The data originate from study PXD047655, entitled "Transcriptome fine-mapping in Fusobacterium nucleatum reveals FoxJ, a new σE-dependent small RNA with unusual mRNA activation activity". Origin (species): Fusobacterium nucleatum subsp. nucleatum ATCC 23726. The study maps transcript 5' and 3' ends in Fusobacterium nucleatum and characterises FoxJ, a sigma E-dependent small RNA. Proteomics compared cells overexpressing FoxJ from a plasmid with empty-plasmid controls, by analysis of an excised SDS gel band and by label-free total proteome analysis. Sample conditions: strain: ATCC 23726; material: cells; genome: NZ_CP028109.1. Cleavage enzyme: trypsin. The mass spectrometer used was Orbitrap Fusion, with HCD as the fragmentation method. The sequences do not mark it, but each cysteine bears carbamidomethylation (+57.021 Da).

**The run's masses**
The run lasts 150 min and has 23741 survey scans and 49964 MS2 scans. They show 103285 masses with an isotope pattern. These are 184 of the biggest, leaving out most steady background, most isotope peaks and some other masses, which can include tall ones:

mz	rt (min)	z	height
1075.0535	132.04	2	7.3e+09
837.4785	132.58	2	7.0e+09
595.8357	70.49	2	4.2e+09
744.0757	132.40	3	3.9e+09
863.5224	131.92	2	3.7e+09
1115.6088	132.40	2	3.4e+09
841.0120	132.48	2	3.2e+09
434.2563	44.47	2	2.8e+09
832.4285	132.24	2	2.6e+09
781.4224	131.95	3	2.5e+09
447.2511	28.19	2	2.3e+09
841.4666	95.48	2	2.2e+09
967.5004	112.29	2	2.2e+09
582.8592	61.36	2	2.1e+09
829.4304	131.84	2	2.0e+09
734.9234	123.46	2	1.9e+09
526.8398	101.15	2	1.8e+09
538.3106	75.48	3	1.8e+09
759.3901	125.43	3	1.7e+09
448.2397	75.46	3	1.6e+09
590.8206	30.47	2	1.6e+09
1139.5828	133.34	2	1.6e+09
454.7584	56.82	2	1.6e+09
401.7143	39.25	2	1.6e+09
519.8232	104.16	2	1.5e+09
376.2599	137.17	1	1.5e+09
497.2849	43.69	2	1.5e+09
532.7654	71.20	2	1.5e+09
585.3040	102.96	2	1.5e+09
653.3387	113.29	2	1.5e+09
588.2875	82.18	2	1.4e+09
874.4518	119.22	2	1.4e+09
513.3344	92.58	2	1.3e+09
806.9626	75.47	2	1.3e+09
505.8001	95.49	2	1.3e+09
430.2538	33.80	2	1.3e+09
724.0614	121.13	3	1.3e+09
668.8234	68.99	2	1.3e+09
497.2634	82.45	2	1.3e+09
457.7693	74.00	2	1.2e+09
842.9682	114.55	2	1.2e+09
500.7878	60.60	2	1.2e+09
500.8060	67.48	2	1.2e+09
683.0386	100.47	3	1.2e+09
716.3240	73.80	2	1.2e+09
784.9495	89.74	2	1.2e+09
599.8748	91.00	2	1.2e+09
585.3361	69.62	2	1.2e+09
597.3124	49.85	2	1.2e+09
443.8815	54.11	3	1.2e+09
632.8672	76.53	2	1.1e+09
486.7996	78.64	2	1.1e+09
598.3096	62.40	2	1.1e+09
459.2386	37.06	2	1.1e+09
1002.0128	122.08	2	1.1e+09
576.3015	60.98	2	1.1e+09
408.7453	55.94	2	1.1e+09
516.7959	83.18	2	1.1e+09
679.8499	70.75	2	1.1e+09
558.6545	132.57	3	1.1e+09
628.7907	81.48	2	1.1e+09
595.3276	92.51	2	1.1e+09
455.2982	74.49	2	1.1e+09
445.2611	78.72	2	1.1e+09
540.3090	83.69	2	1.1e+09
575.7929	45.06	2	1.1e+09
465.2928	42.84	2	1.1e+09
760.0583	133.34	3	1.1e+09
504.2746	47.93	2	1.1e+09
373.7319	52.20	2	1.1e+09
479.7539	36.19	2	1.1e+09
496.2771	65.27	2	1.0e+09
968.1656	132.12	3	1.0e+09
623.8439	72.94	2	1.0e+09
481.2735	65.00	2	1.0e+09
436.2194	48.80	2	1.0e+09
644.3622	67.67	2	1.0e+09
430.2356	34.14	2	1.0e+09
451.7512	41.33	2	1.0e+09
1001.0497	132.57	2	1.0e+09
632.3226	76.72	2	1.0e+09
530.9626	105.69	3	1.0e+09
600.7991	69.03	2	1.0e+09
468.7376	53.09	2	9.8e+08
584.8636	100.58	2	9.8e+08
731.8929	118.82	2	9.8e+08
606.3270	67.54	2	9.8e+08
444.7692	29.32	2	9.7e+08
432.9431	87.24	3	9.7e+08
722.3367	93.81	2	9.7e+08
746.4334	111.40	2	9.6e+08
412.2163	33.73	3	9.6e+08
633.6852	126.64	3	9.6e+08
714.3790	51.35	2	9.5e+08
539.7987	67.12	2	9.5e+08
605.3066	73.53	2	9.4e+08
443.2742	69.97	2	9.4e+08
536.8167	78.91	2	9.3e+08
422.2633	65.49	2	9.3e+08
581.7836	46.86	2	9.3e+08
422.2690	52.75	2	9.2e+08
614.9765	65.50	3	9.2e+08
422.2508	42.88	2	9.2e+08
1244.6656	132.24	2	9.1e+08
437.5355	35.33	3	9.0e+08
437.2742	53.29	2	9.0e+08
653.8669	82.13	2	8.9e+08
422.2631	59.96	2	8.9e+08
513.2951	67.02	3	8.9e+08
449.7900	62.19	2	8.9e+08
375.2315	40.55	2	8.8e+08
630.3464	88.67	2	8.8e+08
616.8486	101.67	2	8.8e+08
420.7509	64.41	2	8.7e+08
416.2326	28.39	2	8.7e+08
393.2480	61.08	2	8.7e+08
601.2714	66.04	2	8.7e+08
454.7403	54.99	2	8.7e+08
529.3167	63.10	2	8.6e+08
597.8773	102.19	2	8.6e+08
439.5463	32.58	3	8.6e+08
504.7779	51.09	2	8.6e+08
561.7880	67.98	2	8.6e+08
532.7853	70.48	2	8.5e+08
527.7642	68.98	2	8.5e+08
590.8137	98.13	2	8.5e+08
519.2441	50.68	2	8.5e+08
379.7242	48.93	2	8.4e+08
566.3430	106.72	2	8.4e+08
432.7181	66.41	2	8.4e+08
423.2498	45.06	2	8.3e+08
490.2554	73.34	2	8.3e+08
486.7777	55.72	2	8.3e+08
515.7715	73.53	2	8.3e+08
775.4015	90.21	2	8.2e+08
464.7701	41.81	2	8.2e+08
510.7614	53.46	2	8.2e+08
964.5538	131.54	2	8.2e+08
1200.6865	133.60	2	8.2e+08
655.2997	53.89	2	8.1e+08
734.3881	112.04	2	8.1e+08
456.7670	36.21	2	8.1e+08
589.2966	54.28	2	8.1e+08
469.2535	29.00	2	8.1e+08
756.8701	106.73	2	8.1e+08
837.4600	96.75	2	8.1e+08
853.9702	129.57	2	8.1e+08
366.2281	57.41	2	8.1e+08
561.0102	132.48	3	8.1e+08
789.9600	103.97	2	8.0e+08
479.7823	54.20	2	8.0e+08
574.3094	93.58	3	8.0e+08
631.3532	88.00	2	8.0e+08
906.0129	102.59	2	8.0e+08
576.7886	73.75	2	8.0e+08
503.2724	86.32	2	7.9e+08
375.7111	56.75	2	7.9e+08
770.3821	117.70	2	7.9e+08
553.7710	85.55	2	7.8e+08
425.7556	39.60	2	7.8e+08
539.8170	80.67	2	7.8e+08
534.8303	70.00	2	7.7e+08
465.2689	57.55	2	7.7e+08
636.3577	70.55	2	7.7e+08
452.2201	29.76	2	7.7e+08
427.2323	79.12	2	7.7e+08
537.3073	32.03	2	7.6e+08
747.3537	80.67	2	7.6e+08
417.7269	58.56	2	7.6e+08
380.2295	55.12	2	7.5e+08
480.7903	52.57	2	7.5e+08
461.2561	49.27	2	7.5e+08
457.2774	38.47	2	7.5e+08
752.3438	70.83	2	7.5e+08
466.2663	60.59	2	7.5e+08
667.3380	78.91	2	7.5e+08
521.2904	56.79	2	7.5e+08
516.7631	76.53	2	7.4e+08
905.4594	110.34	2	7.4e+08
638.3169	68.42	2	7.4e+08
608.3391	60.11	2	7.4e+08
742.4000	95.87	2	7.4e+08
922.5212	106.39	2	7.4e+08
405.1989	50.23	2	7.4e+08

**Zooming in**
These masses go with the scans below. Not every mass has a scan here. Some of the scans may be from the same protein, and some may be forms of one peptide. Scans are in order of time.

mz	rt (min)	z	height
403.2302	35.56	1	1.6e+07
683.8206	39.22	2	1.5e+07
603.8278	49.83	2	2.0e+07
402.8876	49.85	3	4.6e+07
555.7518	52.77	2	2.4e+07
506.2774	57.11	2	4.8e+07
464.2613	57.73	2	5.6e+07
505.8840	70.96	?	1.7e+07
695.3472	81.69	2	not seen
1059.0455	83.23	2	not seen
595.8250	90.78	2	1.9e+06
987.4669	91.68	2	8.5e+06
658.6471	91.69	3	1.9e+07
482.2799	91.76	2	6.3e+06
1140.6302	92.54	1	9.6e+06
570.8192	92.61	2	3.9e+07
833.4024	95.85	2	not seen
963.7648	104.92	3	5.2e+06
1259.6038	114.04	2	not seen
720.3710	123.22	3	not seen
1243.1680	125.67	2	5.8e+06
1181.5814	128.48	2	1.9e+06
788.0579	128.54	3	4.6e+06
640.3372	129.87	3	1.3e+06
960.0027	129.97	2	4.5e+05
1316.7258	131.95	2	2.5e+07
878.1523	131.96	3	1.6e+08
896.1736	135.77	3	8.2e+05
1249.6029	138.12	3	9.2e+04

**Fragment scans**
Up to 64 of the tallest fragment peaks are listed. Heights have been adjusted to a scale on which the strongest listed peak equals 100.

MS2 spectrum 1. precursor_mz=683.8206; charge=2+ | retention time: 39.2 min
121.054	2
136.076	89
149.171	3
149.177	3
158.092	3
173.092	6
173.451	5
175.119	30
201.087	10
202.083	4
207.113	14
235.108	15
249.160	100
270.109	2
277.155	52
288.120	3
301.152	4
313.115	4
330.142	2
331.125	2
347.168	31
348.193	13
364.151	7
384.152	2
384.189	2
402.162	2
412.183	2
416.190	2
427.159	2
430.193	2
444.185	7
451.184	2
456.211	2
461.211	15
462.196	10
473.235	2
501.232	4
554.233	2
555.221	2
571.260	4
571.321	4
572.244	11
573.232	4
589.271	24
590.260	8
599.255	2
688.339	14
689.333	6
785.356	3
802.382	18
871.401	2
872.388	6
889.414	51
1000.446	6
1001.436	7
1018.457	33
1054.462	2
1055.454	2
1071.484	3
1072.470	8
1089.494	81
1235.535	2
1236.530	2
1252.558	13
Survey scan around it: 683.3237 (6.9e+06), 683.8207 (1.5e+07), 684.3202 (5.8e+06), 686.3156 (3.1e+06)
Marked peaks: -
Proposed peptide: unknown
Part of the spectrum fits: IYAESNVQNGDR/2 at m/z 683.32, with y1 (175.119) | b2 (277.155) | y3 (347.168) | b3 (348.193) | y4 (461.211) | y5 (589.271) | y6 (688.339) | y7 (802.382) | y8 (889.414) | y9 (1018.457) | y10 (1089.494) | y11 (1252.558)

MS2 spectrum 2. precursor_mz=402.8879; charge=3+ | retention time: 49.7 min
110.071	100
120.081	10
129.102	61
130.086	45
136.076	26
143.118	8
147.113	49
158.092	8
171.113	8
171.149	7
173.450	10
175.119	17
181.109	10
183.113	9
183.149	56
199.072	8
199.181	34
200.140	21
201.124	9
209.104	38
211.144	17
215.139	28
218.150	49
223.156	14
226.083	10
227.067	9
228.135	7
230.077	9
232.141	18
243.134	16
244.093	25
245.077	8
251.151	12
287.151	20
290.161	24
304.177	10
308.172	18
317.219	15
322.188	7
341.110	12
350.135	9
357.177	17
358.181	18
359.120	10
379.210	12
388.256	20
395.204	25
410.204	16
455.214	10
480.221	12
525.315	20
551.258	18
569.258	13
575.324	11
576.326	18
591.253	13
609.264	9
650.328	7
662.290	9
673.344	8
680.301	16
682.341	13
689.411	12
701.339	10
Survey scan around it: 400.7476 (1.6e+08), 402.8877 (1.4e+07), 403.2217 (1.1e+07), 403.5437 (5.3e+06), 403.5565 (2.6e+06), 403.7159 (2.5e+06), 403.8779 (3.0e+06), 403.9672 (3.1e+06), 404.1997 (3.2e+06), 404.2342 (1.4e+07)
Marked peaks: imm. H (110.071) | y1-H2O (129.102) | y1-NH3 (130.086) | y1 (147.113) | a2 (183.149) | y2-H2O (200.140) | y2-NH3 (201.124) | b2 (211.144) | y2 (218.150) | int(HAV) (308.172) | y3 (317.219) | int(IHA) (322.188) | int(EDN-H2O) (341.110) | int(EDN) (359.120) | int(HAVA) (379.210) | y4 (388.256) | b7^2 (410.204) | b4 (455.214) | int(DNIH) (480.221) | y5 (525.315) | b5 (569.258) | b6 (682.341)
Proposed peptide: PLEDNIHAVAK 90%
From: Fructose-1,6-bisphosphatase (glpX, D5RCD7)

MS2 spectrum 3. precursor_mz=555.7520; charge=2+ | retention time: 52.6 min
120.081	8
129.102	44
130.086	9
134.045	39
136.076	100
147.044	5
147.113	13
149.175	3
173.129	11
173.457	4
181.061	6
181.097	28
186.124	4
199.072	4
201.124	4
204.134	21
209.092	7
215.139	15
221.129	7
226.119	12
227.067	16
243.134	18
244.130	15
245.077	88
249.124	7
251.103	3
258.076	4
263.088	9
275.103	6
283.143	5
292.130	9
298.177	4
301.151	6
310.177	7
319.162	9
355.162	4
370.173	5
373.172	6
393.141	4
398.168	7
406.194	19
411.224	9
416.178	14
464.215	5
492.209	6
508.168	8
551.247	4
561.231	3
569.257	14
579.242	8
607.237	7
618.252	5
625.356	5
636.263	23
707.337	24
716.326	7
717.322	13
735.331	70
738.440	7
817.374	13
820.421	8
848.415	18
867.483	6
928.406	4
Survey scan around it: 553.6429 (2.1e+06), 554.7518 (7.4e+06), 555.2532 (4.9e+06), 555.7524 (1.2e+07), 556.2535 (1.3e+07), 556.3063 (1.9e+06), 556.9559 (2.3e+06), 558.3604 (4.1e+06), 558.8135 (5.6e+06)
Marked peaks: y1 (134.045) | imm. Y (136.076) | int(IE-CO) (215.139) | b2-H2O (226.119) | int(IE) (243.134) | b2 (244.130) | y2-H2O (245.077) | y2 (263.088) | b3-H2O (283.143) | b3 (301.151) | int(GDYG) (393.141) | b4-H2O (398.168) | b4 (416.178) | a5 (551.247) | b5-H2O (561.231) | b5 (579.242) | b6-H2O (618.252) | b6 (636.263) | a7 (707.337) | b7-H2O (717.322) | b7 (735.331) | a8 (820.421) | b8 (848.415)
Proposed peptide: KDGDYGVIED 99%
From: Ribosome hibernation promoting factor (raiA, D5RD85)

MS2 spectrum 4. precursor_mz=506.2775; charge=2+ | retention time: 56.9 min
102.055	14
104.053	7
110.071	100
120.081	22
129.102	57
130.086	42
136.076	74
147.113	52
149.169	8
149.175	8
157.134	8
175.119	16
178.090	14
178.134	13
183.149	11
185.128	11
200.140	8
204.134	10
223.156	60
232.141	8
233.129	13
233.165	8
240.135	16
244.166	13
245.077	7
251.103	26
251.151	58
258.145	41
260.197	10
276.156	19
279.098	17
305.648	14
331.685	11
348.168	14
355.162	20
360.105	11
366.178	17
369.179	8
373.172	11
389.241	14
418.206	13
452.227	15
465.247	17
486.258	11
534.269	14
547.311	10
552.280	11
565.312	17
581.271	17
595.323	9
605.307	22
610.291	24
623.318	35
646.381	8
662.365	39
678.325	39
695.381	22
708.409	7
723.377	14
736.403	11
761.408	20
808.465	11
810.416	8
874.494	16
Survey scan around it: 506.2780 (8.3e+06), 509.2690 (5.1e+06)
Marked peaks: imm. E (102.055) | imm. H (110.071) | y1-H2O (129.102) | y1-NH3 (130.086) | y1 (147.113) | int(AL-CO) (157.134) | int(AL) (185.128) | a2 (223.156) | b4^2 (233.129) | b2 (251.151) | y2-H2O (258.145) | y2 (276.156) | b3-H2O (348.168) | b3 (366.178) | int(DVSA) (373.172) | y3 (389.241) | b4 (465.247) | b5-H2O (534.269) | y5 (547.311) | b5 (552.280) | a6 (595.323) | b6-H2O (605.307) | b6 (623.318) | y6 (646.381) | a7 (708.409) | b7 (736.403) | y7 (761.408) | y8 (874.494)
Proposed peptide: HLDVSALEK 99%
From: 8-amino-7-oxononanoate synthase (bioF, D5RDM5)
Probable co-eluting peptide: RHMQGLLPYGEGR/3 at m/z 505.26, with y1 (175.119) | y2 (232.141) | y4 (418.206) | y5 (581.271) | b5 (610.291) | y6 (678.325) | b6 (723.377)

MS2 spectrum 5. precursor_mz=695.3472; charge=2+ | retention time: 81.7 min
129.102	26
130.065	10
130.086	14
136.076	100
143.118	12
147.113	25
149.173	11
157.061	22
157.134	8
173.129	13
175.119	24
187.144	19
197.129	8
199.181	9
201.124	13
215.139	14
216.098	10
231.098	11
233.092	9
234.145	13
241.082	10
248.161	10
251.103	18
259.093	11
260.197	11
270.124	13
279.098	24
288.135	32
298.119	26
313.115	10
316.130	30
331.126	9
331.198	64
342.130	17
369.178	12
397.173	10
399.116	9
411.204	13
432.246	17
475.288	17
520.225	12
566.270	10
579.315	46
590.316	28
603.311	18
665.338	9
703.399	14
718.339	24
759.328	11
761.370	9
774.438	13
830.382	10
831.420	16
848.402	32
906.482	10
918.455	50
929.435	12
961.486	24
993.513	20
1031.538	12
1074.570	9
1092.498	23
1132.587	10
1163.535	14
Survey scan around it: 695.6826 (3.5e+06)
Marked peaks: y1-H2O (129.102) | y1-NH3 (130.086) | y1 (147.113) | y2 (234.145) | a2 (288.135) | b2-H2O (298.119) | b2 (316.130) | y3 (331.198) | b3-H2O (411.204) | y4 (432.246) | y7 (761.370) | y8 (848.402) | y9 (961.486) | y10 (1074.570)
Proposed peptide: EWLLSEEATPSK 99%
From: Ethanolamine ammonia-lyase large subunit (eutB, Q8RH36)

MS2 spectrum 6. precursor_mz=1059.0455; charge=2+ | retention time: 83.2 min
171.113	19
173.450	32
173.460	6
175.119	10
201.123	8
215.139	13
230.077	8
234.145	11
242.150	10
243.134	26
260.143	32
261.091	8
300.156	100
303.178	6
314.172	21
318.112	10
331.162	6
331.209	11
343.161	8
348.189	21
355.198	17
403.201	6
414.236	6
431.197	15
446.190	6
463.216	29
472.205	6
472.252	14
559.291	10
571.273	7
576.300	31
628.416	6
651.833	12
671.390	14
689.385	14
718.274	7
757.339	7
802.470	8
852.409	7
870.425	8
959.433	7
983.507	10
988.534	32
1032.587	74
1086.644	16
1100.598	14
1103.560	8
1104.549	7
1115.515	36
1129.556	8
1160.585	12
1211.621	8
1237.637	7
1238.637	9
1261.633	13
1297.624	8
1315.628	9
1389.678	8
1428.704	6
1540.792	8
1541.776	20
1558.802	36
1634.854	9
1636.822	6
Marked peaks: b2 (171.113) | int(SL) (201.123) | int(LT) (215.139) | int(DN) (230.077) | y2 (234.145) | int(EL) (243.134) | int(MK) (260.143) | int(EM) (261.091) | b3 (300.156) | int(GEM) (318.112) | y3-NH3 (331.162) | int(IDN) (343.161) | y3 (348.189) | a4 (403.201) | b4 (431.197) | y4-NH3 (446.190) | y4 (463.216) | b5 (559.291) | int(PSLTGN[Deamidated]) (571.273) | y5 (576.300) | y6 (689.385) | y7 (802.470) | y9 (988.534) | y10 (1103.560) | b11 (1129.556) | y11 (1160.585) | y12 (1261.633) | b13-H2O (1297.624) | b13 (1315.628) | b14 (1428.704) | y15-H2O (1540.792) | y15 (1558.802)
Proposed peptide: LGEMKPSLTGN[Deamidated]GELIIDNSK 99%
From: Bacterial sodium:citrate symporter (citS, D5RB20)

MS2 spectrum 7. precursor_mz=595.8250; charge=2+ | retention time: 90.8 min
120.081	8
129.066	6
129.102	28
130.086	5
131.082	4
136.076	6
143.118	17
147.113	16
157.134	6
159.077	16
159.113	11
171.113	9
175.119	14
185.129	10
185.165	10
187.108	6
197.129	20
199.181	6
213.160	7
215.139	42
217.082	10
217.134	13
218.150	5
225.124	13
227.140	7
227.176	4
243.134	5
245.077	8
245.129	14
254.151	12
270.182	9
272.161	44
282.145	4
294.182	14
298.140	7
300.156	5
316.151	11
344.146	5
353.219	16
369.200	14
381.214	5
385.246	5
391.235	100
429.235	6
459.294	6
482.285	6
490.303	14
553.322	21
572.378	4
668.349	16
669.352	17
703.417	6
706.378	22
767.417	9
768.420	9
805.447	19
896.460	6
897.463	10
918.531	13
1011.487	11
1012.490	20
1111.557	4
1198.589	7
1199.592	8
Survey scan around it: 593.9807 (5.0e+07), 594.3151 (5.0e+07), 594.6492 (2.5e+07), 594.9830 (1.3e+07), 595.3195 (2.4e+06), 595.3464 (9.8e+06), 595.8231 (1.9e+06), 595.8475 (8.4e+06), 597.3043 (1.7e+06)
Marked peaks: y1-H2O (129.102) | y1-NH3 (130.086) | a2 (143.118) | y1 (147.113) | b2 (171.113) | y2 (218.150) | b3-H2O (254.151) | b3 (272.161) | y5 (459.294) | y6 (572.378) | y7 (703.417)
Proposed peptide: GLTSEMIAAVAK 99%
From: Ethanolamine ammonia-lyase large subunit (eutB, Q8RH36)

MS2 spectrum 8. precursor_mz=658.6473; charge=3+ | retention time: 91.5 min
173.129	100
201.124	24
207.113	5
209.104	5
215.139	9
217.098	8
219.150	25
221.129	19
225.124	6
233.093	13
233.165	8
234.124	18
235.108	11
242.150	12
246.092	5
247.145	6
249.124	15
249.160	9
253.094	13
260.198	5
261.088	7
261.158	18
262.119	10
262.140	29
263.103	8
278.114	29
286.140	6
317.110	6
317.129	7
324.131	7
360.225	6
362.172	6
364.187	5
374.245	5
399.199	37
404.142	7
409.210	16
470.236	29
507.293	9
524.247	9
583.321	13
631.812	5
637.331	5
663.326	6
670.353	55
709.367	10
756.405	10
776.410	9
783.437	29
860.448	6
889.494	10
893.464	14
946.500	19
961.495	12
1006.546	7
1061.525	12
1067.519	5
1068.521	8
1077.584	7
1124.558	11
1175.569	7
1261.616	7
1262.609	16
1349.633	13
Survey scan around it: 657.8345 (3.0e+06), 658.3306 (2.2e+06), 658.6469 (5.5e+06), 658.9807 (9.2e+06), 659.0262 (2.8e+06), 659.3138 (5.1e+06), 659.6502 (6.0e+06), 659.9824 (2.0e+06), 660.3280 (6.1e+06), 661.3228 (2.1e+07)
Marked peaks: a2 (173.129) | b2 (201.124) | int(FS-CO) (207.113) | int(AH) (209.104) | int(FS-H2O) (217.098) | int(NF-CO) (234.124) | int(FS) (235.108) | int(HD) (253.094) | int(NF) (262.119) | y2 (262.140) | int(YN) (278.114) | int(SND) (317.110) | int(AHD) (324.131) | b3 (364.187) | y3 (399.199) | int(SSND) (404.142) | y4 (470.236) | y5 (583.321) | y11^2 (631.812) | y6 (670.353) | y7 (783.437) | y8 (946.500) | y9 (1061.525) | y10 (1175.569) | y11 (1262.609) | y12 (1349.633)
Proposed peptide: SLYNFSSNDYLSLAHDK 99%
From: 8-amino-7-oxononanoate synthase (bioF, D5RDM5)
Probable co-eluting peptide: VFDATCIFVNK/2 at m/z 657.33, with b2 (247.145) | y2 (261.158) | y3 (360.225) | b3 (362.172) | y4 (507.293) | y9 (1067.519)

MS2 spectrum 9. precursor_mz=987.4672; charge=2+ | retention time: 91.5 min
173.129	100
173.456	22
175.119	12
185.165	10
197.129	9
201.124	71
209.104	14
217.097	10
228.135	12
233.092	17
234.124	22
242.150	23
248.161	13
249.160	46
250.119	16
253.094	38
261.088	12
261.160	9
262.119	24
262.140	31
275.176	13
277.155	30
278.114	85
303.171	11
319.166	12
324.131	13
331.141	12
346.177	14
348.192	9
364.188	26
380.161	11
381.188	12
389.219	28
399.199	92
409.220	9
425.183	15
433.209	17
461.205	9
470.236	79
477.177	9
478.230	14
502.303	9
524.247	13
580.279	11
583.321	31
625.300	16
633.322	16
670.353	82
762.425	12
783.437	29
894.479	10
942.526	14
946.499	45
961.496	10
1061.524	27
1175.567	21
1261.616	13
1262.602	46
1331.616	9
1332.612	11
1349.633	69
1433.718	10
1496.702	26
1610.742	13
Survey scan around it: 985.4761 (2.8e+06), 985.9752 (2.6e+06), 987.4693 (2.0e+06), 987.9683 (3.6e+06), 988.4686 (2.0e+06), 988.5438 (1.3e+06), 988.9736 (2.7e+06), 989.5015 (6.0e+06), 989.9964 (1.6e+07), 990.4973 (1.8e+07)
Same neutral mass as scan 8, in a different charge state and at about the same time. Recurring here: that scan's y5, y6, y7, y8, y9, y10, y11 and y12.
Marked peaks: a2 (173.129) | b2 (201.124) | int(AH) (209.104) | int(NF-CO) (234.124) | int(LY-CO) (249.160) | int(YN-CO) (250.119) | int(HD) (253.094) | int(NF) (262.119) | y2 (262.140) | int(LY) (277.155) | int(YN) (278.114) | int(AHD) (324.131) | b3-H2O (346.177) | b3 (364.188) | y3-H2O (381.188) | y3 (399.199) | int(SLAH) (409.220) | int(YNF) (425.183) | b4-NH3 (461.205) | y4 (470.236) | b4 (478.230) | y5 (583.321) | b5 (625.300) | y6 (670.353) | y7 (783.437) | y8 (946.499) | y9 (1061.524) | y10 (1175.567) | y11 (1262.602) | y12-H2O (1331.616) | y12-NH3 (1332.612) | y12 (1349.633) | y13 (1496.702) | y14 (1610.742)
Proposed peptide: SLYNFSSNDYLSLAHDK 99%
From: 8-amino-7-oxononanoate synthase (bioF, D5RDM5)

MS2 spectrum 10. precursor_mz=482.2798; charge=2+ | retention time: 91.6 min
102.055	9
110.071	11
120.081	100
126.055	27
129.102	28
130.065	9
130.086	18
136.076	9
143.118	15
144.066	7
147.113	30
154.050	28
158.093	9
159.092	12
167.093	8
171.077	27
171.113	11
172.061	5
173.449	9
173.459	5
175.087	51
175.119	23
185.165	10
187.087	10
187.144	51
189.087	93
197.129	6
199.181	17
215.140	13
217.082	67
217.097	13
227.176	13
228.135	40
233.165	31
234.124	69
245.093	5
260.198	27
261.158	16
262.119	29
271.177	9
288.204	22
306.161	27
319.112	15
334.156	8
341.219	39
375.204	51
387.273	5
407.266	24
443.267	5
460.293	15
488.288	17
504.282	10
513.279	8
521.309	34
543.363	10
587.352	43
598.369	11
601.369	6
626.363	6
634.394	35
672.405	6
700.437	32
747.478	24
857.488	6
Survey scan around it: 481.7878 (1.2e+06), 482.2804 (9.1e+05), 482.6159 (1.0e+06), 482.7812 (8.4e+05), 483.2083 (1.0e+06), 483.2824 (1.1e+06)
Marked peaks: imm. E (102.055) | imm. F (120.081) | y1-H2O (129.102) | y1-NH3 (130.086) | y1 (147.113) | a2 (189.087) | b2 (217.082) | y2 (260.198) | y4^2 (261.158) | int(IIN) (341.219) | int(INF) (375.204) | y3 (407.266) | int(IINF) (488.288) | y4-NH3 (504.282) | y4 (521.309) | y5 (634.394) | y6 (747.478)
Proposed peptide: SEIINFLK 99%
From: RNA methyltransferase, TrmH family (HMPREF0397_1551, D5REB6)

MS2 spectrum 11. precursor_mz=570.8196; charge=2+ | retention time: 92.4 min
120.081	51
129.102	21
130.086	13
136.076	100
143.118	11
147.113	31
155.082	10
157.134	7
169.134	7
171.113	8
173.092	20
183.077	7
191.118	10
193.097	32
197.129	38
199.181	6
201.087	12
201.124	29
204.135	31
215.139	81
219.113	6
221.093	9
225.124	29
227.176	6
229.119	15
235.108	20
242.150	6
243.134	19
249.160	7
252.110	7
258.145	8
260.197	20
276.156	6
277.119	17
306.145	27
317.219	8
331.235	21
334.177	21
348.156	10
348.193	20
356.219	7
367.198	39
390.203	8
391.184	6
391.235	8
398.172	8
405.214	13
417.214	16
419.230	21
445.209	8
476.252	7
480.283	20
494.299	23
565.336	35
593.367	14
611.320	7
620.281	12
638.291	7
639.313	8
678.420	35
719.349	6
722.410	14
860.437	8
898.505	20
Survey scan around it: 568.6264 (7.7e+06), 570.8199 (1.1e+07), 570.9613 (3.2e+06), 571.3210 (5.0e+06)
Marked peaks: y1-H2O (129.102) | y1-NH3 (130.086) | imm. Y (136.076) | y1 (147.113) | a2 (215.139) | b2-H2O (225.124) | b2 (243.134) | y2 (260.197) | int(AYA) (306.145) | y3 (331.235) | int(LGY) (334.177) | int(YLA) (348.193) | int(GYLA) (405.214) | int(LAYA) (419.230) | b4-H2O (445.209) | y4 (494.299) | y5 (565.336) | y6 (678.420) | y8 (898.505)
Proposed peptide: ELGYLAYAIK 99%
From: 8-amino-7-oxononanoate synthase (bioF, D5RDM5)

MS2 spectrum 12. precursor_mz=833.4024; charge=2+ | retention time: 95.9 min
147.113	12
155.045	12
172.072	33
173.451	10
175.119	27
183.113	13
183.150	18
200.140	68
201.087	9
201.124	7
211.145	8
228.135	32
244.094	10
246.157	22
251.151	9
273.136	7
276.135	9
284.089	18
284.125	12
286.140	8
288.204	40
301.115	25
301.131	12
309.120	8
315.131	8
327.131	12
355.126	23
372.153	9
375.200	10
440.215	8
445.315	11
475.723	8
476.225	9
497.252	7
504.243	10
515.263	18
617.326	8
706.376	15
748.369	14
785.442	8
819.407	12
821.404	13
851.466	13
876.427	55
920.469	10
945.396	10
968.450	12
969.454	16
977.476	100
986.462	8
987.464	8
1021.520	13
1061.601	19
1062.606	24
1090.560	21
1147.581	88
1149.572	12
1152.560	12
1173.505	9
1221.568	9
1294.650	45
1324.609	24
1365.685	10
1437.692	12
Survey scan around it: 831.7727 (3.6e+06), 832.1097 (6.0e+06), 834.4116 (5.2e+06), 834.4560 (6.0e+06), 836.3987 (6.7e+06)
Marked peaks: b2-NH3 (155.045) | b2 (172.072) | y1 (175.119) | int(EA) (201.087) | int(NE) (244.094) | y2 (246.157) | int(AFG) (276.135) | b3-NH3 (284.089) | b3 (301.115) | int(NEA) (315.131) | b4-NH3 (355.126) | b4 (372.153) | y3 (375.200) | y4 (504.243) | y5 (617.326) | y6 (748.369) | y7 (819.407) | y8 (876.427) | y9 (977.476) | y10 (1090.560) | y11 (1147.581) | y12 (1294.650) | y13 (1365.685)
Proposed peptide: GNEAFGITGAMIEEAR 99%
From: Ethanolamine ammonia-lyase large subunit (eutB, Q8RH36)
Probable co-eluting peptide: NIIGDMTVDETLTSR/2 at m/z 832.91, with b2 (228.135) | y6 (706.376) | y7 (821.404) | y8 (920.469) | y9 (1021.520) | y10 (1152.560) | y12 (1324.609) | y13 (1437.692)

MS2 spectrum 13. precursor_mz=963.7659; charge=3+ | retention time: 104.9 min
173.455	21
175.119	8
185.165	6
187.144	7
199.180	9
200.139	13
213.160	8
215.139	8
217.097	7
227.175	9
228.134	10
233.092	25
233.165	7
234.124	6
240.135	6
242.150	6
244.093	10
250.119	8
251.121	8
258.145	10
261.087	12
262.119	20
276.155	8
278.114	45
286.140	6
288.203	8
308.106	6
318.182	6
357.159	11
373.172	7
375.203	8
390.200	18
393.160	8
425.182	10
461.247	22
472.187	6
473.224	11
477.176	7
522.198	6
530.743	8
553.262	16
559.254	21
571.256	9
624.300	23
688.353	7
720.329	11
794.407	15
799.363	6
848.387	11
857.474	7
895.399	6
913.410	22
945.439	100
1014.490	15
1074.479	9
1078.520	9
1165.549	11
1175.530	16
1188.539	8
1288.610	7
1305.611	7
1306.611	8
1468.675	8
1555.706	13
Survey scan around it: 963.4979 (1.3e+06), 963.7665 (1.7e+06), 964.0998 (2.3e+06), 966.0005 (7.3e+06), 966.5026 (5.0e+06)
Marked peaks: int(GIA) (242.150) | a2 (250.119) | y2-H2O (258.145) | b2-NH3 (261.087) | y2 (276.155) | b2 (278.114) | y3-NH3 (373.172) | int(FNL) (375.203) | y3 (390.200) | b3 (425.182) | b4-NH3 (522.198) | y4 (553.262) | y5 (624.300) | y7 (794.407) | y9 (1014.490) | y12 (1305.611) | y12 isotope (1306.611) | y13 (1468.675) | y14 (1555.706)
Proposed peptide: YNFNLMVDEAHSYGAYGYGIAYNEK 90%
From: 8-amino-7-oxononanoate synthase (bioF, D5RDM5)

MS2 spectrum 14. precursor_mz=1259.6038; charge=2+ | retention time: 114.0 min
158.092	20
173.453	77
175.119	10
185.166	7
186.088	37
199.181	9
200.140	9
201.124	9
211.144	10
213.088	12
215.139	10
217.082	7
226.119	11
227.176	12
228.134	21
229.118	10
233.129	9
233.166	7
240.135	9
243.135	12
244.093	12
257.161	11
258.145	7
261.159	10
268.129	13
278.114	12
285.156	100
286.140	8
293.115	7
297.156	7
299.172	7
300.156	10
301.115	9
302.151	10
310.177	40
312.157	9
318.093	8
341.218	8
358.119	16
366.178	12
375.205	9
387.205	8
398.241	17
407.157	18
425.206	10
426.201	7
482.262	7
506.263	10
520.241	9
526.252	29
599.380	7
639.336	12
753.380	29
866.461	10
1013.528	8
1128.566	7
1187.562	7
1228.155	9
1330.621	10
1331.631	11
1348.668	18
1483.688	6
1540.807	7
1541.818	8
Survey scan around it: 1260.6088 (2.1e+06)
Marked peaks: a2 (158.092) | b2 (186.088) | int(IN-CO) (200.140) | int(IS) (201.124) | int(IT) (215.139) | int(TD) (217.082) | int(IN) (228.134) | int(IF-CO) (233.166) | int(GIS-H2O) (240.135) | int(NE) (244.093) | a3 (257.161) | int(GIS) (258.145) | int(IF) (261.159) | b3-NH3 (268.129) | b3 (285.156) | int(GNE) (301.115) | y2 (310.177) | int(SDD) (318.093) | int(INI) (341.218) | int(FIN) (375.205) | b4 (398.241) | y3 (425.206) | y4 (526.252) | y5 (639.336) | y6 (753.380) | y7 (866.461) | y8 (1013.528) | y9 (1128.566) | y11 (1330.621) | y11 isotope (1331.631) | y13-NH3 (1483.688)
Proposed peptide: NAVIFGNEGNGISDDFINITDYK at M+2 65%; alternatively NAVIFGNEGN[Deamidated]GISDDFINITDYK at M+1 25%; alternatively NAVIFGN[Deamidated]EGNGISDDFINITDYK at M+1 5%
From: RNA methyltransferase, TrmH family (HMPREF0397_1551, D5REB6)

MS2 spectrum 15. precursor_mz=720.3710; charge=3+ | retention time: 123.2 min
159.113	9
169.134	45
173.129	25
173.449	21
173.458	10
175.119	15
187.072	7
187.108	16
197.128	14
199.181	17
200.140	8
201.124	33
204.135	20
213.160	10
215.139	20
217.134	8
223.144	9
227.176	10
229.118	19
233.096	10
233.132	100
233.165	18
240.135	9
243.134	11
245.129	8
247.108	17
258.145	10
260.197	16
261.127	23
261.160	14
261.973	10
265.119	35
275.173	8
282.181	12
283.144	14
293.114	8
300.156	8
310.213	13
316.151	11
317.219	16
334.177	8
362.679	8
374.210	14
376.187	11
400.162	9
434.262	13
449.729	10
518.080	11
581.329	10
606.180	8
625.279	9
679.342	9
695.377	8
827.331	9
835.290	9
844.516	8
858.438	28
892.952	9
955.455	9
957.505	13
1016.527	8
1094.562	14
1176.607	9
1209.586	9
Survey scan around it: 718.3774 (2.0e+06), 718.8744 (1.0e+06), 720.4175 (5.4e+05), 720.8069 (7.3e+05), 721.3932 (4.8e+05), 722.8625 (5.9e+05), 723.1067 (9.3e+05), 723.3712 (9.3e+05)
Marked peaks: b2-CH4SO (197.128) | a2 (233.132) | y2 (260.197) | b2 (261.127) | b3-CH4SO (310.213) | int(SVE) (316.151) | b3 (374.210) | int(LFD) (376.187) | int(FDH) (400.162) | y4 (434.262) | y5 (581.329) | y6 (695.377) | y7 (858.438) | y15^2 (892.952) | y8 (957.505) | y9 (1094.562) | y10 (1209.586)
Proposed peptide: M[Oxidation]ILSVELFDHVYNFSSLK at M+1 99%
From: Ethanolamine ammonia-lyase large subunit (eutB, Q8RH36)

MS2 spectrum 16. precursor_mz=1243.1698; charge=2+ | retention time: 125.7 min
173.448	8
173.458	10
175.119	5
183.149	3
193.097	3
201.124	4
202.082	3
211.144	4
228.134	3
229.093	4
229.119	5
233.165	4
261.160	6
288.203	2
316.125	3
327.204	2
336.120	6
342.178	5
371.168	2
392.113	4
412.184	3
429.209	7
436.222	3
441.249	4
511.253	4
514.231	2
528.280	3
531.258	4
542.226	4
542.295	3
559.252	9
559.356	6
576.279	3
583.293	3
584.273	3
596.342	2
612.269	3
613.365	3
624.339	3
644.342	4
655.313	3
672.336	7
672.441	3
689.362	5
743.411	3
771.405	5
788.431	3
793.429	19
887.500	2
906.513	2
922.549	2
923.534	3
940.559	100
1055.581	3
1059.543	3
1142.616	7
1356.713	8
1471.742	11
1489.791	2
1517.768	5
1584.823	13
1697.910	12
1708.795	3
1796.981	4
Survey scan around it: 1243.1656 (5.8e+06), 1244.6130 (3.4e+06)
Marked peaks: y1 (175.119) | int(LS) (201.124) | int(SN) (202.082) | int(NL) (228.134) | int(NN) (229.093) | int(LD) (229.119) | a2 (233.165) | b2 (261.160) | y2 (288.203) | int(SNN) (316.125) | int(NLV) (327.204) | int(NNL) (342.178) | int(LSNN) (429.209) | int(NNLV) (441.249) | b5-NH3 (559.252) | y5 (559.356) | b5 (576.279) | b6-NH3 (672.336) | y6 (672.441) | b6 (689.362) | b7-NH3 (771.405) | b7 (788.431) | y9-H2O (922.549) | y9-NH3 (923.534) | y9 (940.559) | y10 (1055.581) | y11 (1142.616) | y13 (1356.713) | y14 (1471.742) | y15 (1584.823) | y16 (1697.910) | y17 (1796.981)
Proposed peptide: FLSNNLVILDDVSDPGNLGTIIR 99%
From: RNA methyltransferase, TrmH family (HMPREF0397_1551, D5REB6)

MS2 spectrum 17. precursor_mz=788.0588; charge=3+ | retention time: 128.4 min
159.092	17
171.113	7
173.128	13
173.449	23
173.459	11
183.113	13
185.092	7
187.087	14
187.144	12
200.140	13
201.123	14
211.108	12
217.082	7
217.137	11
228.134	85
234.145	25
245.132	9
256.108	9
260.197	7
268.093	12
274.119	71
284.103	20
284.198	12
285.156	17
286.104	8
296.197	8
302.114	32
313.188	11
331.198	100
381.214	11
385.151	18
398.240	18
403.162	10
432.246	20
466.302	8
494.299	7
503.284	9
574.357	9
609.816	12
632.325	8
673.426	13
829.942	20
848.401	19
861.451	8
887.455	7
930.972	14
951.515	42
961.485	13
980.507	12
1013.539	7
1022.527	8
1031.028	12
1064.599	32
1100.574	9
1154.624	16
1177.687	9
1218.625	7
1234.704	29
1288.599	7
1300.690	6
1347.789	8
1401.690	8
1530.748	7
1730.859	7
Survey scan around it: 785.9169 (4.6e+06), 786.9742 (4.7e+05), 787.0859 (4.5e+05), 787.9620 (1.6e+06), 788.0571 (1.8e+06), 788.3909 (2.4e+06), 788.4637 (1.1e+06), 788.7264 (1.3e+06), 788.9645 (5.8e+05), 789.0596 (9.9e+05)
Relative to scan 5, this peptide measures about 972.47 Da heavier. Shared peaks include that scan's y2, y3, y4, y8 and y9. Moved by the same mass: that scan's b2 to 1288.599 (b10 here).
Marked peaks: imm. W (159.092) | int(TV-CO) (173.128) | int(TV-H2O) (183.113) | int(PS) (185.092) | int(TV) (201.123) | int(SE) (217.082) | y2 (234.145) | a2 (274.119) | b2-H2O (284.103) | b2 (302.114) | y3-H2O (313.188) | y3 (331.198) | b3-H2O (385.151) | b3 (403.162) | y4 (432.246) | y5 (503.284) | y6 (632.325) | y14^2 (829.942) | y8 (848.401) | y15^2 (887.455) | y16^2 (930.972) | y9 (961.485) | y17^2 (980.507) | y18^2 (1031.028) | b10 (1288.599) | b11 (1401.690)
Proposed peptide: DWTVSDLREWLLSEEATPSK 99%
From: Ethanolamine ammonia-lyase large subunit (eutB, Q8RH36)
Probable co-eluting peptide: INIGLLYDVNSILK/2 at m/z 787.96, with b2 (228.134) | y2 (260.197) | b4 (398.240) | y5 (574.357) | y6 (673.426) | y8 (951.515) | y9 (1064.599) | y10 (1177.687) | y11 (1234.704) | y12 (1347.789)

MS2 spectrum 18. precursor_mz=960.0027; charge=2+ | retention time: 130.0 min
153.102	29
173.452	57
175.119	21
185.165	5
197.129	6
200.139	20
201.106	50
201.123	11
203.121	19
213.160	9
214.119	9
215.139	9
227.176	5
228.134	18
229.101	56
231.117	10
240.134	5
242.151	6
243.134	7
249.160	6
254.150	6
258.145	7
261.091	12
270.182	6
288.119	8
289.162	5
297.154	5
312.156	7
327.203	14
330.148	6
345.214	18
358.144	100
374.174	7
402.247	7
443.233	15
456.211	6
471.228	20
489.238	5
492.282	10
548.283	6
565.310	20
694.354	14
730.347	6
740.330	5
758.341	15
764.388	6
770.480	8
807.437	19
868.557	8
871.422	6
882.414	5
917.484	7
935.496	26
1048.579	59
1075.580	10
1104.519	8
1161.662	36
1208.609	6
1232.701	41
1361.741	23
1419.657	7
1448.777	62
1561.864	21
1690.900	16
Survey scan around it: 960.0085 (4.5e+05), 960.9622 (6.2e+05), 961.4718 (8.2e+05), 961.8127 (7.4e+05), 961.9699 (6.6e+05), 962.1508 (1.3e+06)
Marked peaks: y1 (175.119) | int(LN-CO) (200.139) | a2 (201.106) | int(IS) (201.123) | int(EI-CO) (215.139) | int(IL) (227.176) | int(LN) (228.134) | b2 (229.101) | int(LQ) (242.151) | int(EI) (243.134) | int(ME) (261.091) | int(SEA) (288.119) | y2 (289.162) | a3 (330.148) | b3 (358.144) | int(MEI) (374.174) | y3 (402.247) | a4 (443.233) | b4 (471.228) | y4-NH3 (548.283) | y4 (565.310) | y5 (694.354) | a7 (730.347) | b7-H2O (740.330) | b7 (758.341) | y6 (807.437) | b8 (871.422) | y7-H2O (917.484) | y7 (935.496) | y8 (1048.579) | y9 (1161.662) | y10 (1232.701) | y11 (1361.741) | y12 (1448.777) | y13 (1561.864) | y14 (1690.900)
Proposed peptide: PMEISEAILQLEYLNR 99%
From: Ribosome hibernation promoting factor (raiA, D5RD85)

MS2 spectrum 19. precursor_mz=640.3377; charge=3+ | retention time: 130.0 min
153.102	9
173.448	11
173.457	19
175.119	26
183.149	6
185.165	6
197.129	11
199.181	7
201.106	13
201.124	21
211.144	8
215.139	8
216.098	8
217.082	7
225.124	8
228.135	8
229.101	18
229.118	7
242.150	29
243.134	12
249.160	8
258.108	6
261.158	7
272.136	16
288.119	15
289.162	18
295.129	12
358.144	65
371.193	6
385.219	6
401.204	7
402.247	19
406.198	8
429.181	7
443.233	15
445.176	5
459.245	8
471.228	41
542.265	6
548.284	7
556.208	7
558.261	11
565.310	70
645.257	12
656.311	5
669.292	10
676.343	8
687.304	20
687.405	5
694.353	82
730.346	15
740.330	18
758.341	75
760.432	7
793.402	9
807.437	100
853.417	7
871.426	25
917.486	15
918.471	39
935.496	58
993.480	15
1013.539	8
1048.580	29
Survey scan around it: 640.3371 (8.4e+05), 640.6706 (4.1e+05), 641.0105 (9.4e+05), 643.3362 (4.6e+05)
Same neutral mass as scan 18, in a different charge state and at about the same time. Recurring here: that scan's y1, y2, y3, y4, y5, y6, y7 and y8.
Marked peaks: y1 (175.119) | a2 (201.106) | int(IS) (201.124) | int(EI-CO) (215.139) | int(SE) (217.082) | int(EI-H2O) (225.124) | int(LN) (228.135) | b2 (229.101) | int(LQ) (242.150) | int(EI) (243.134) | y2-NH3 (272.136) | int(SEA) (288.119) | y2 (289.162) | b3 (358.144) | int(QLE) (371.193) | y3-NH3 (385.219) | int(ISEA) (401.204) | y3 (402.247) | int(LEY) (406.198) | a4 (443.233) | y7-H2O^2 (459.245) | b4 (471.228) | y4-NH3 (548.284) | b5 (558.261) | y4 (565.310) | b6-H2O (669.292) | y5-H2O (676.343) | b6 (687.304) | y5 (694.353) | a7 (730.346) | b7-H2O (740.330) | b7 (758.341) | y6 (807.437) | b8-H2O (853.417) | b8 (871.426) | y7-H2O (917.486) | y7-NH3 (918.471) | y7 (935.496) | y8 (1048.580)
Proposed peptide: PMEISEAILQLEYLNR 99%
From: Ribosome hibernation promoting factor (raiA, D5RD85)

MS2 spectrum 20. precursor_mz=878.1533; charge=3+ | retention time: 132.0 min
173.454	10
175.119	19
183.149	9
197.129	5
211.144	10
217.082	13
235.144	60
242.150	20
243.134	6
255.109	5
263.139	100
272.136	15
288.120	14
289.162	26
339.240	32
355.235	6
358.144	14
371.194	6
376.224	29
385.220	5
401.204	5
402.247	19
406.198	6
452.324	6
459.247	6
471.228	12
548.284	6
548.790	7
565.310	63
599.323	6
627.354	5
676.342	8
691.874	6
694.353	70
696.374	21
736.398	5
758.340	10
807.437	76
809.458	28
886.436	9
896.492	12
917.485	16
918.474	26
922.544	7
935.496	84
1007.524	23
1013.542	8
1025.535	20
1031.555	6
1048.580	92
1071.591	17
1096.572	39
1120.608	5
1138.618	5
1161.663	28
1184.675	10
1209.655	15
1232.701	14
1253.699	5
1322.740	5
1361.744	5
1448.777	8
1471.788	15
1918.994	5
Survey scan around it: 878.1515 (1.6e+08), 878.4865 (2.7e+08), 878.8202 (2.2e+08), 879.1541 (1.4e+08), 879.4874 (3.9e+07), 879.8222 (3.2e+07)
Relative to scan 19, the neutral mass is about 713.45 Da heavier. Recurring here: that scan's y1, y2, y3, y4, y5, y6, y7 and y8. Shifted by that mass: that scan's b3 to 1071.591 (b9 here), b4 to 1184.675 (b10 here), b7 to 1471.788 (b13 here).
Marked peaks: y1 (175.119) | int(LP-CO) (183.149) | int(LP) (211.144) | int(SE) (217.082) | a2 (235.144) | int(LQ) (242.150) | int(EI) (243.134) | b2 (263.139) | y2-NH3 (272.136) | int(SEA) (288.120) | y2 (289.162) | int(PLK) (339.240) | int(ILQ) (355.235) | int(PME) (358.144) | int(QLE) (371.194) | b3 (376.224) | y3-NH3 (385.220) | int(ISEA) (401.204) | y3 (402.247) | int(LEY) (406.198) | int(LPLK) (452.324) | y7-H2O^2 (459.247) | int(PMEI) (471.228) | y4-NH3 (548.284) | y4 (565.310) | b11-H2O^2 (627.354) | y5-H2O (676.342) | b12-H2O^2 (691.874) | y5 (694.353) | int(PLKPME) (696.374) | b13^2 (736.398) | y6 (807.437) | y7-H2O (917.485) | y7-NH3 (918.474) | y7 (935.496) | y8-NH3 (1031.555) | y8 (1048.580) | b9 (1071.591) | y19-NH3^2 (1120.608) | y9 (1161.663) | b10 (1184.675) | y10 (1232.701) | b11-H2O (1253.699) | y11 (1361.744) | y12 (1448.777) | b13 (1471.788) | y16 (1918.994)
Proposed peptide: VYLPLKPMEISEAILQLEYLNR 99%
From: Ribosome hibernation promoting factor (raiA, D5RD85)

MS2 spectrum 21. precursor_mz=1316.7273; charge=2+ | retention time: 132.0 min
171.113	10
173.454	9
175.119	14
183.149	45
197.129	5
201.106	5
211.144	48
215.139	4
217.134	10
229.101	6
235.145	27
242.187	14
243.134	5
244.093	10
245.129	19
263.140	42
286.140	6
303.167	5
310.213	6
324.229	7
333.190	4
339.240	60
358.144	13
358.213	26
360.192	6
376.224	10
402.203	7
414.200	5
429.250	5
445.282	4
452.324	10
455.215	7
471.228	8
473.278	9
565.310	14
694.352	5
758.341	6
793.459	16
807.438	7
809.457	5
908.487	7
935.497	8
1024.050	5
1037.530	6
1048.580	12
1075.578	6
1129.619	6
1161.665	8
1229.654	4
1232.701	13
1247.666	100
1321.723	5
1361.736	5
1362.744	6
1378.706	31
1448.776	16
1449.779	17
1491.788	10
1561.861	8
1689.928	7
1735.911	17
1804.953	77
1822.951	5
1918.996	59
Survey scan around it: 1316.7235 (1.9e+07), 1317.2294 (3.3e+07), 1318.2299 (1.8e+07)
The same neutral mass as scan 20, in a different charge state and at about the same time. Shared peaks include scan 20's y6, y7, y8, y9, y10, y11, y12 and y16.
Marked peaks: y1 (175.119) | a2 (235.145) | b2-H2O (245.129) | b2 (263.140) | int(LPL) (324.229) | int(PLK) (339.240) | int(PME) (358.144) | b3-H2O (358.213) | b3 (376.224) | a4 (445.282) | int(LPLK) (452.324) | int(PMEI) (471.228) | b4 (473.278) | y4 (565.310) | y5 (694.352) | y6 (807.438) | y7 (935.497) | y17^2 (1024.050) | y8 (1048.580) | y9 (1161.665) | y10 (1232.701) | y11 (1361.736) | y11 isotope (1362.744) | y12 (1448.776) | y12 isotope (1449.779) | y13 (1561.861) | y16 (1918.996)
Proposed peptide: VYLPLKPMEISEAILQLEYLNR 99%
From: Ribosome hibernation promoting factor (raiA, D5RD85)

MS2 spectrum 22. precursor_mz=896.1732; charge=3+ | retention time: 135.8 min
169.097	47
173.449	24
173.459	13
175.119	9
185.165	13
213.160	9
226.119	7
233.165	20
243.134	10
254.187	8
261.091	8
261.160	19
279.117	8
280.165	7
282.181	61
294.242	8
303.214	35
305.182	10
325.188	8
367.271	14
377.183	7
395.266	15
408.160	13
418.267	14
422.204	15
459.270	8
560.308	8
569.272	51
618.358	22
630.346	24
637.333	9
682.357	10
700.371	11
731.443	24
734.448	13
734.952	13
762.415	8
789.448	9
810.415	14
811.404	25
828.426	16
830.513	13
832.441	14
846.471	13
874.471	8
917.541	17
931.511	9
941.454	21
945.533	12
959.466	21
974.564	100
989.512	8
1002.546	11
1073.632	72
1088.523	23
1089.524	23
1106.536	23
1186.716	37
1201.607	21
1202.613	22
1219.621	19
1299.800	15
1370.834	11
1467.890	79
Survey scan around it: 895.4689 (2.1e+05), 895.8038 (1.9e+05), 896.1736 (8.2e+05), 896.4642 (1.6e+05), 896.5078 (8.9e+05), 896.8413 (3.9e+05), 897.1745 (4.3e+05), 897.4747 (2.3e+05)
Marked peaks: int(PA) (169.097) | int(IV-CO) (185.165) | int(IV) (213.160) | b2 (226.119) | int(FL-CO) (233.165) | int(LE) (243.134) | int(EM) (261.091) | int(FL) (261.160) | int(MF) (279.117) | int(IPA) (282.181) | y2 (303.214) | b3 (325.188) | int(IPAL) (395.266) | int(EMF) (408.160) | b4-NH3 (422.204) | y8^2 (459.270) | b5-NH3 (569.272) | y5 (618.358) | b6-NH3 (682.357) | int(PVNFLE) (700.371) | y6 (731.443) | y14^2 (734.448) | y14^2 isotope (734.952) | b7-H2O (810.415) | b7-NH3 (811.404) | b7 (828.426) | y7 (830.513) | y8 (917.541) | b8-H2O (941.454) | b8 (959.466) | y9 (974.564) | y10 (1073.632) | b9-H2O (1088.523) | b9-H2O isotope (1089.524) | b9 (1106.536) | y11 (1186.716) | b10-H2O (1201.607) | b10-H2O isotope (1202.613) | b10 (1219.621) | y12 (1299.800) | y13 (1370.834) | y14 (1467.890)
Proposed peptide: QPVNFLEMFIPALIVGSVLTVDRK 99%
From: Bacterial sodium:citrate symporter (citS, D5RB20)

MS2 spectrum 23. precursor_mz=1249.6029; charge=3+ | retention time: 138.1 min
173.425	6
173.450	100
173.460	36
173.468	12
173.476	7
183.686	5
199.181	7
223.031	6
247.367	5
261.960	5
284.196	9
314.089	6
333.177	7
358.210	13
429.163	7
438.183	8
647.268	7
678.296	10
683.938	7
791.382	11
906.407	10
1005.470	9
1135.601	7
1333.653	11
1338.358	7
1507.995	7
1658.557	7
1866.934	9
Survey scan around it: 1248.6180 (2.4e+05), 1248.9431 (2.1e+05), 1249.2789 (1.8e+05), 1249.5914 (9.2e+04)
Marked peaks: -
Proposed peptide: unassigned

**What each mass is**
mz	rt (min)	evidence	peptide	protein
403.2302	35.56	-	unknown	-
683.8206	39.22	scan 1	unknown	-
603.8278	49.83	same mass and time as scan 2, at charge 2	PLEDNIHAVAK	glpX
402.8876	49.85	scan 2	PLEDNIHAVAK	glpX
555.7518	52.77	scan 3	KDGDYGVIED	raiA
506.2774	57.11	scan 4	HLDVSALEK	bioF
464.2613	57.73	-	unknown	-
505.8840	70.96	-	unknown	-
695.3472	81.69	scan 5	EWLLSEEATPSK	eutB
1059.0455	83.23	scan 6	LGEMKPSLTGN[Deamidated]GELIIDNSK	citS
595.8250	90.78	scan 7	GLTSEMIAAVAK	eutB
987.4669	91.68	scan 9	SLYNFSSNDYLSLAHDK	bioF
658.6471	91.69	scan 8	SLYNFSSNDYLSLAHDK	bioF
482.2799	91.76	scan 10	SEIINFLK	RNA methyltransferase, TrmH family (D5REB6)
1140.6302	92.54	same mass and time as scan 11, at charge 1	ELGYLAYAIK	bioF
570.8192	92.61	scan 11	ELGYLAYAIK	bioF
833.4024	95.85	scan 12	GNEAFGITGAMIEEAR	eutB
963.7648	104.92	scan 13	YNFNLMVDEAHSYGAYGYGIAYNEK	bioF
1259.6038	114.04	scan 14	NAVIFGNEGNGISDDFINITDYK at M+2 (uncertain)	RNA methyltransferase, TrmH family (D5REB6)
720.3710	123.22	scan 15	M[Oxidation]ILSVELFDHVYNFSSLK at M+1	eutB
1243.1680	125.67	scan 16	FLSNNLVILDDVSDPGNLGTIIR	RNA methyltransferase, TrmH family (D5REB6)
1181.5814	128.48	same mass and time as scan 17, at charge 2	DWTVSDLREWLLSEEATPSK	eutB
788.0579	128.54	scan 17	DWTVSDLREWLLSEEATPSK	eutB
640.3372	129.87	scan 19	PMEISEAILQLEYLNR	raiA
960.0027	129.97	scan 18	PMEISEAILQLEYLNR	raiA
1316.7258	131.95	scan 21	VYLPLKPMEISEAILQLEYLNR	raiA
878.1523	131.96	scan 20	VYLPLKPMEISEAILQLEYLNR	raiA
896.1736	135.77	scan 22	QPVNFLEMFIPALIVGSVLTVDRK	citS
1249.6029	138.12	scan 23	unknown	-

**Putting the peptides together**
- Scans 3, 18, 19, 20 and 21: 3 peptides of Ribosome hibernation promoting factor (raiA, D5RD85). These scans cover residues 131-152 and 172-181 of its 181 residues.
- Scans 4, 8, 9, 11 and 13: 4 peptides of 8-amino-7-oxononanoate synthase (bioF, D5RDM5). These scans cover residues 28-44, 141-149, 188-212 and 327-336 of its 377 residues.
- Scans 5, 7, 12, 15 and 17: 5 peptides of Ethanolamine ammonia-lyase large subunit (eutB, Q8RH36). These scans cover residues 1-18, 90-109, 116-127 and 254-269 of its 455 residues.
- Scans 6 and 22: 2 peptides of Bacterial sodium:citrate symporter (citS, D5RB20). These scans cover residues 119-142 and 240-259 of its 454 residues.
- Scans 10, 14 and 16: 3 peptides of RNA methyltransferase, TrmH family (HMPREF0397_1551, D5REB6). These scans cover residues 103-125, 168-175 and 202-224 of its 256 residues.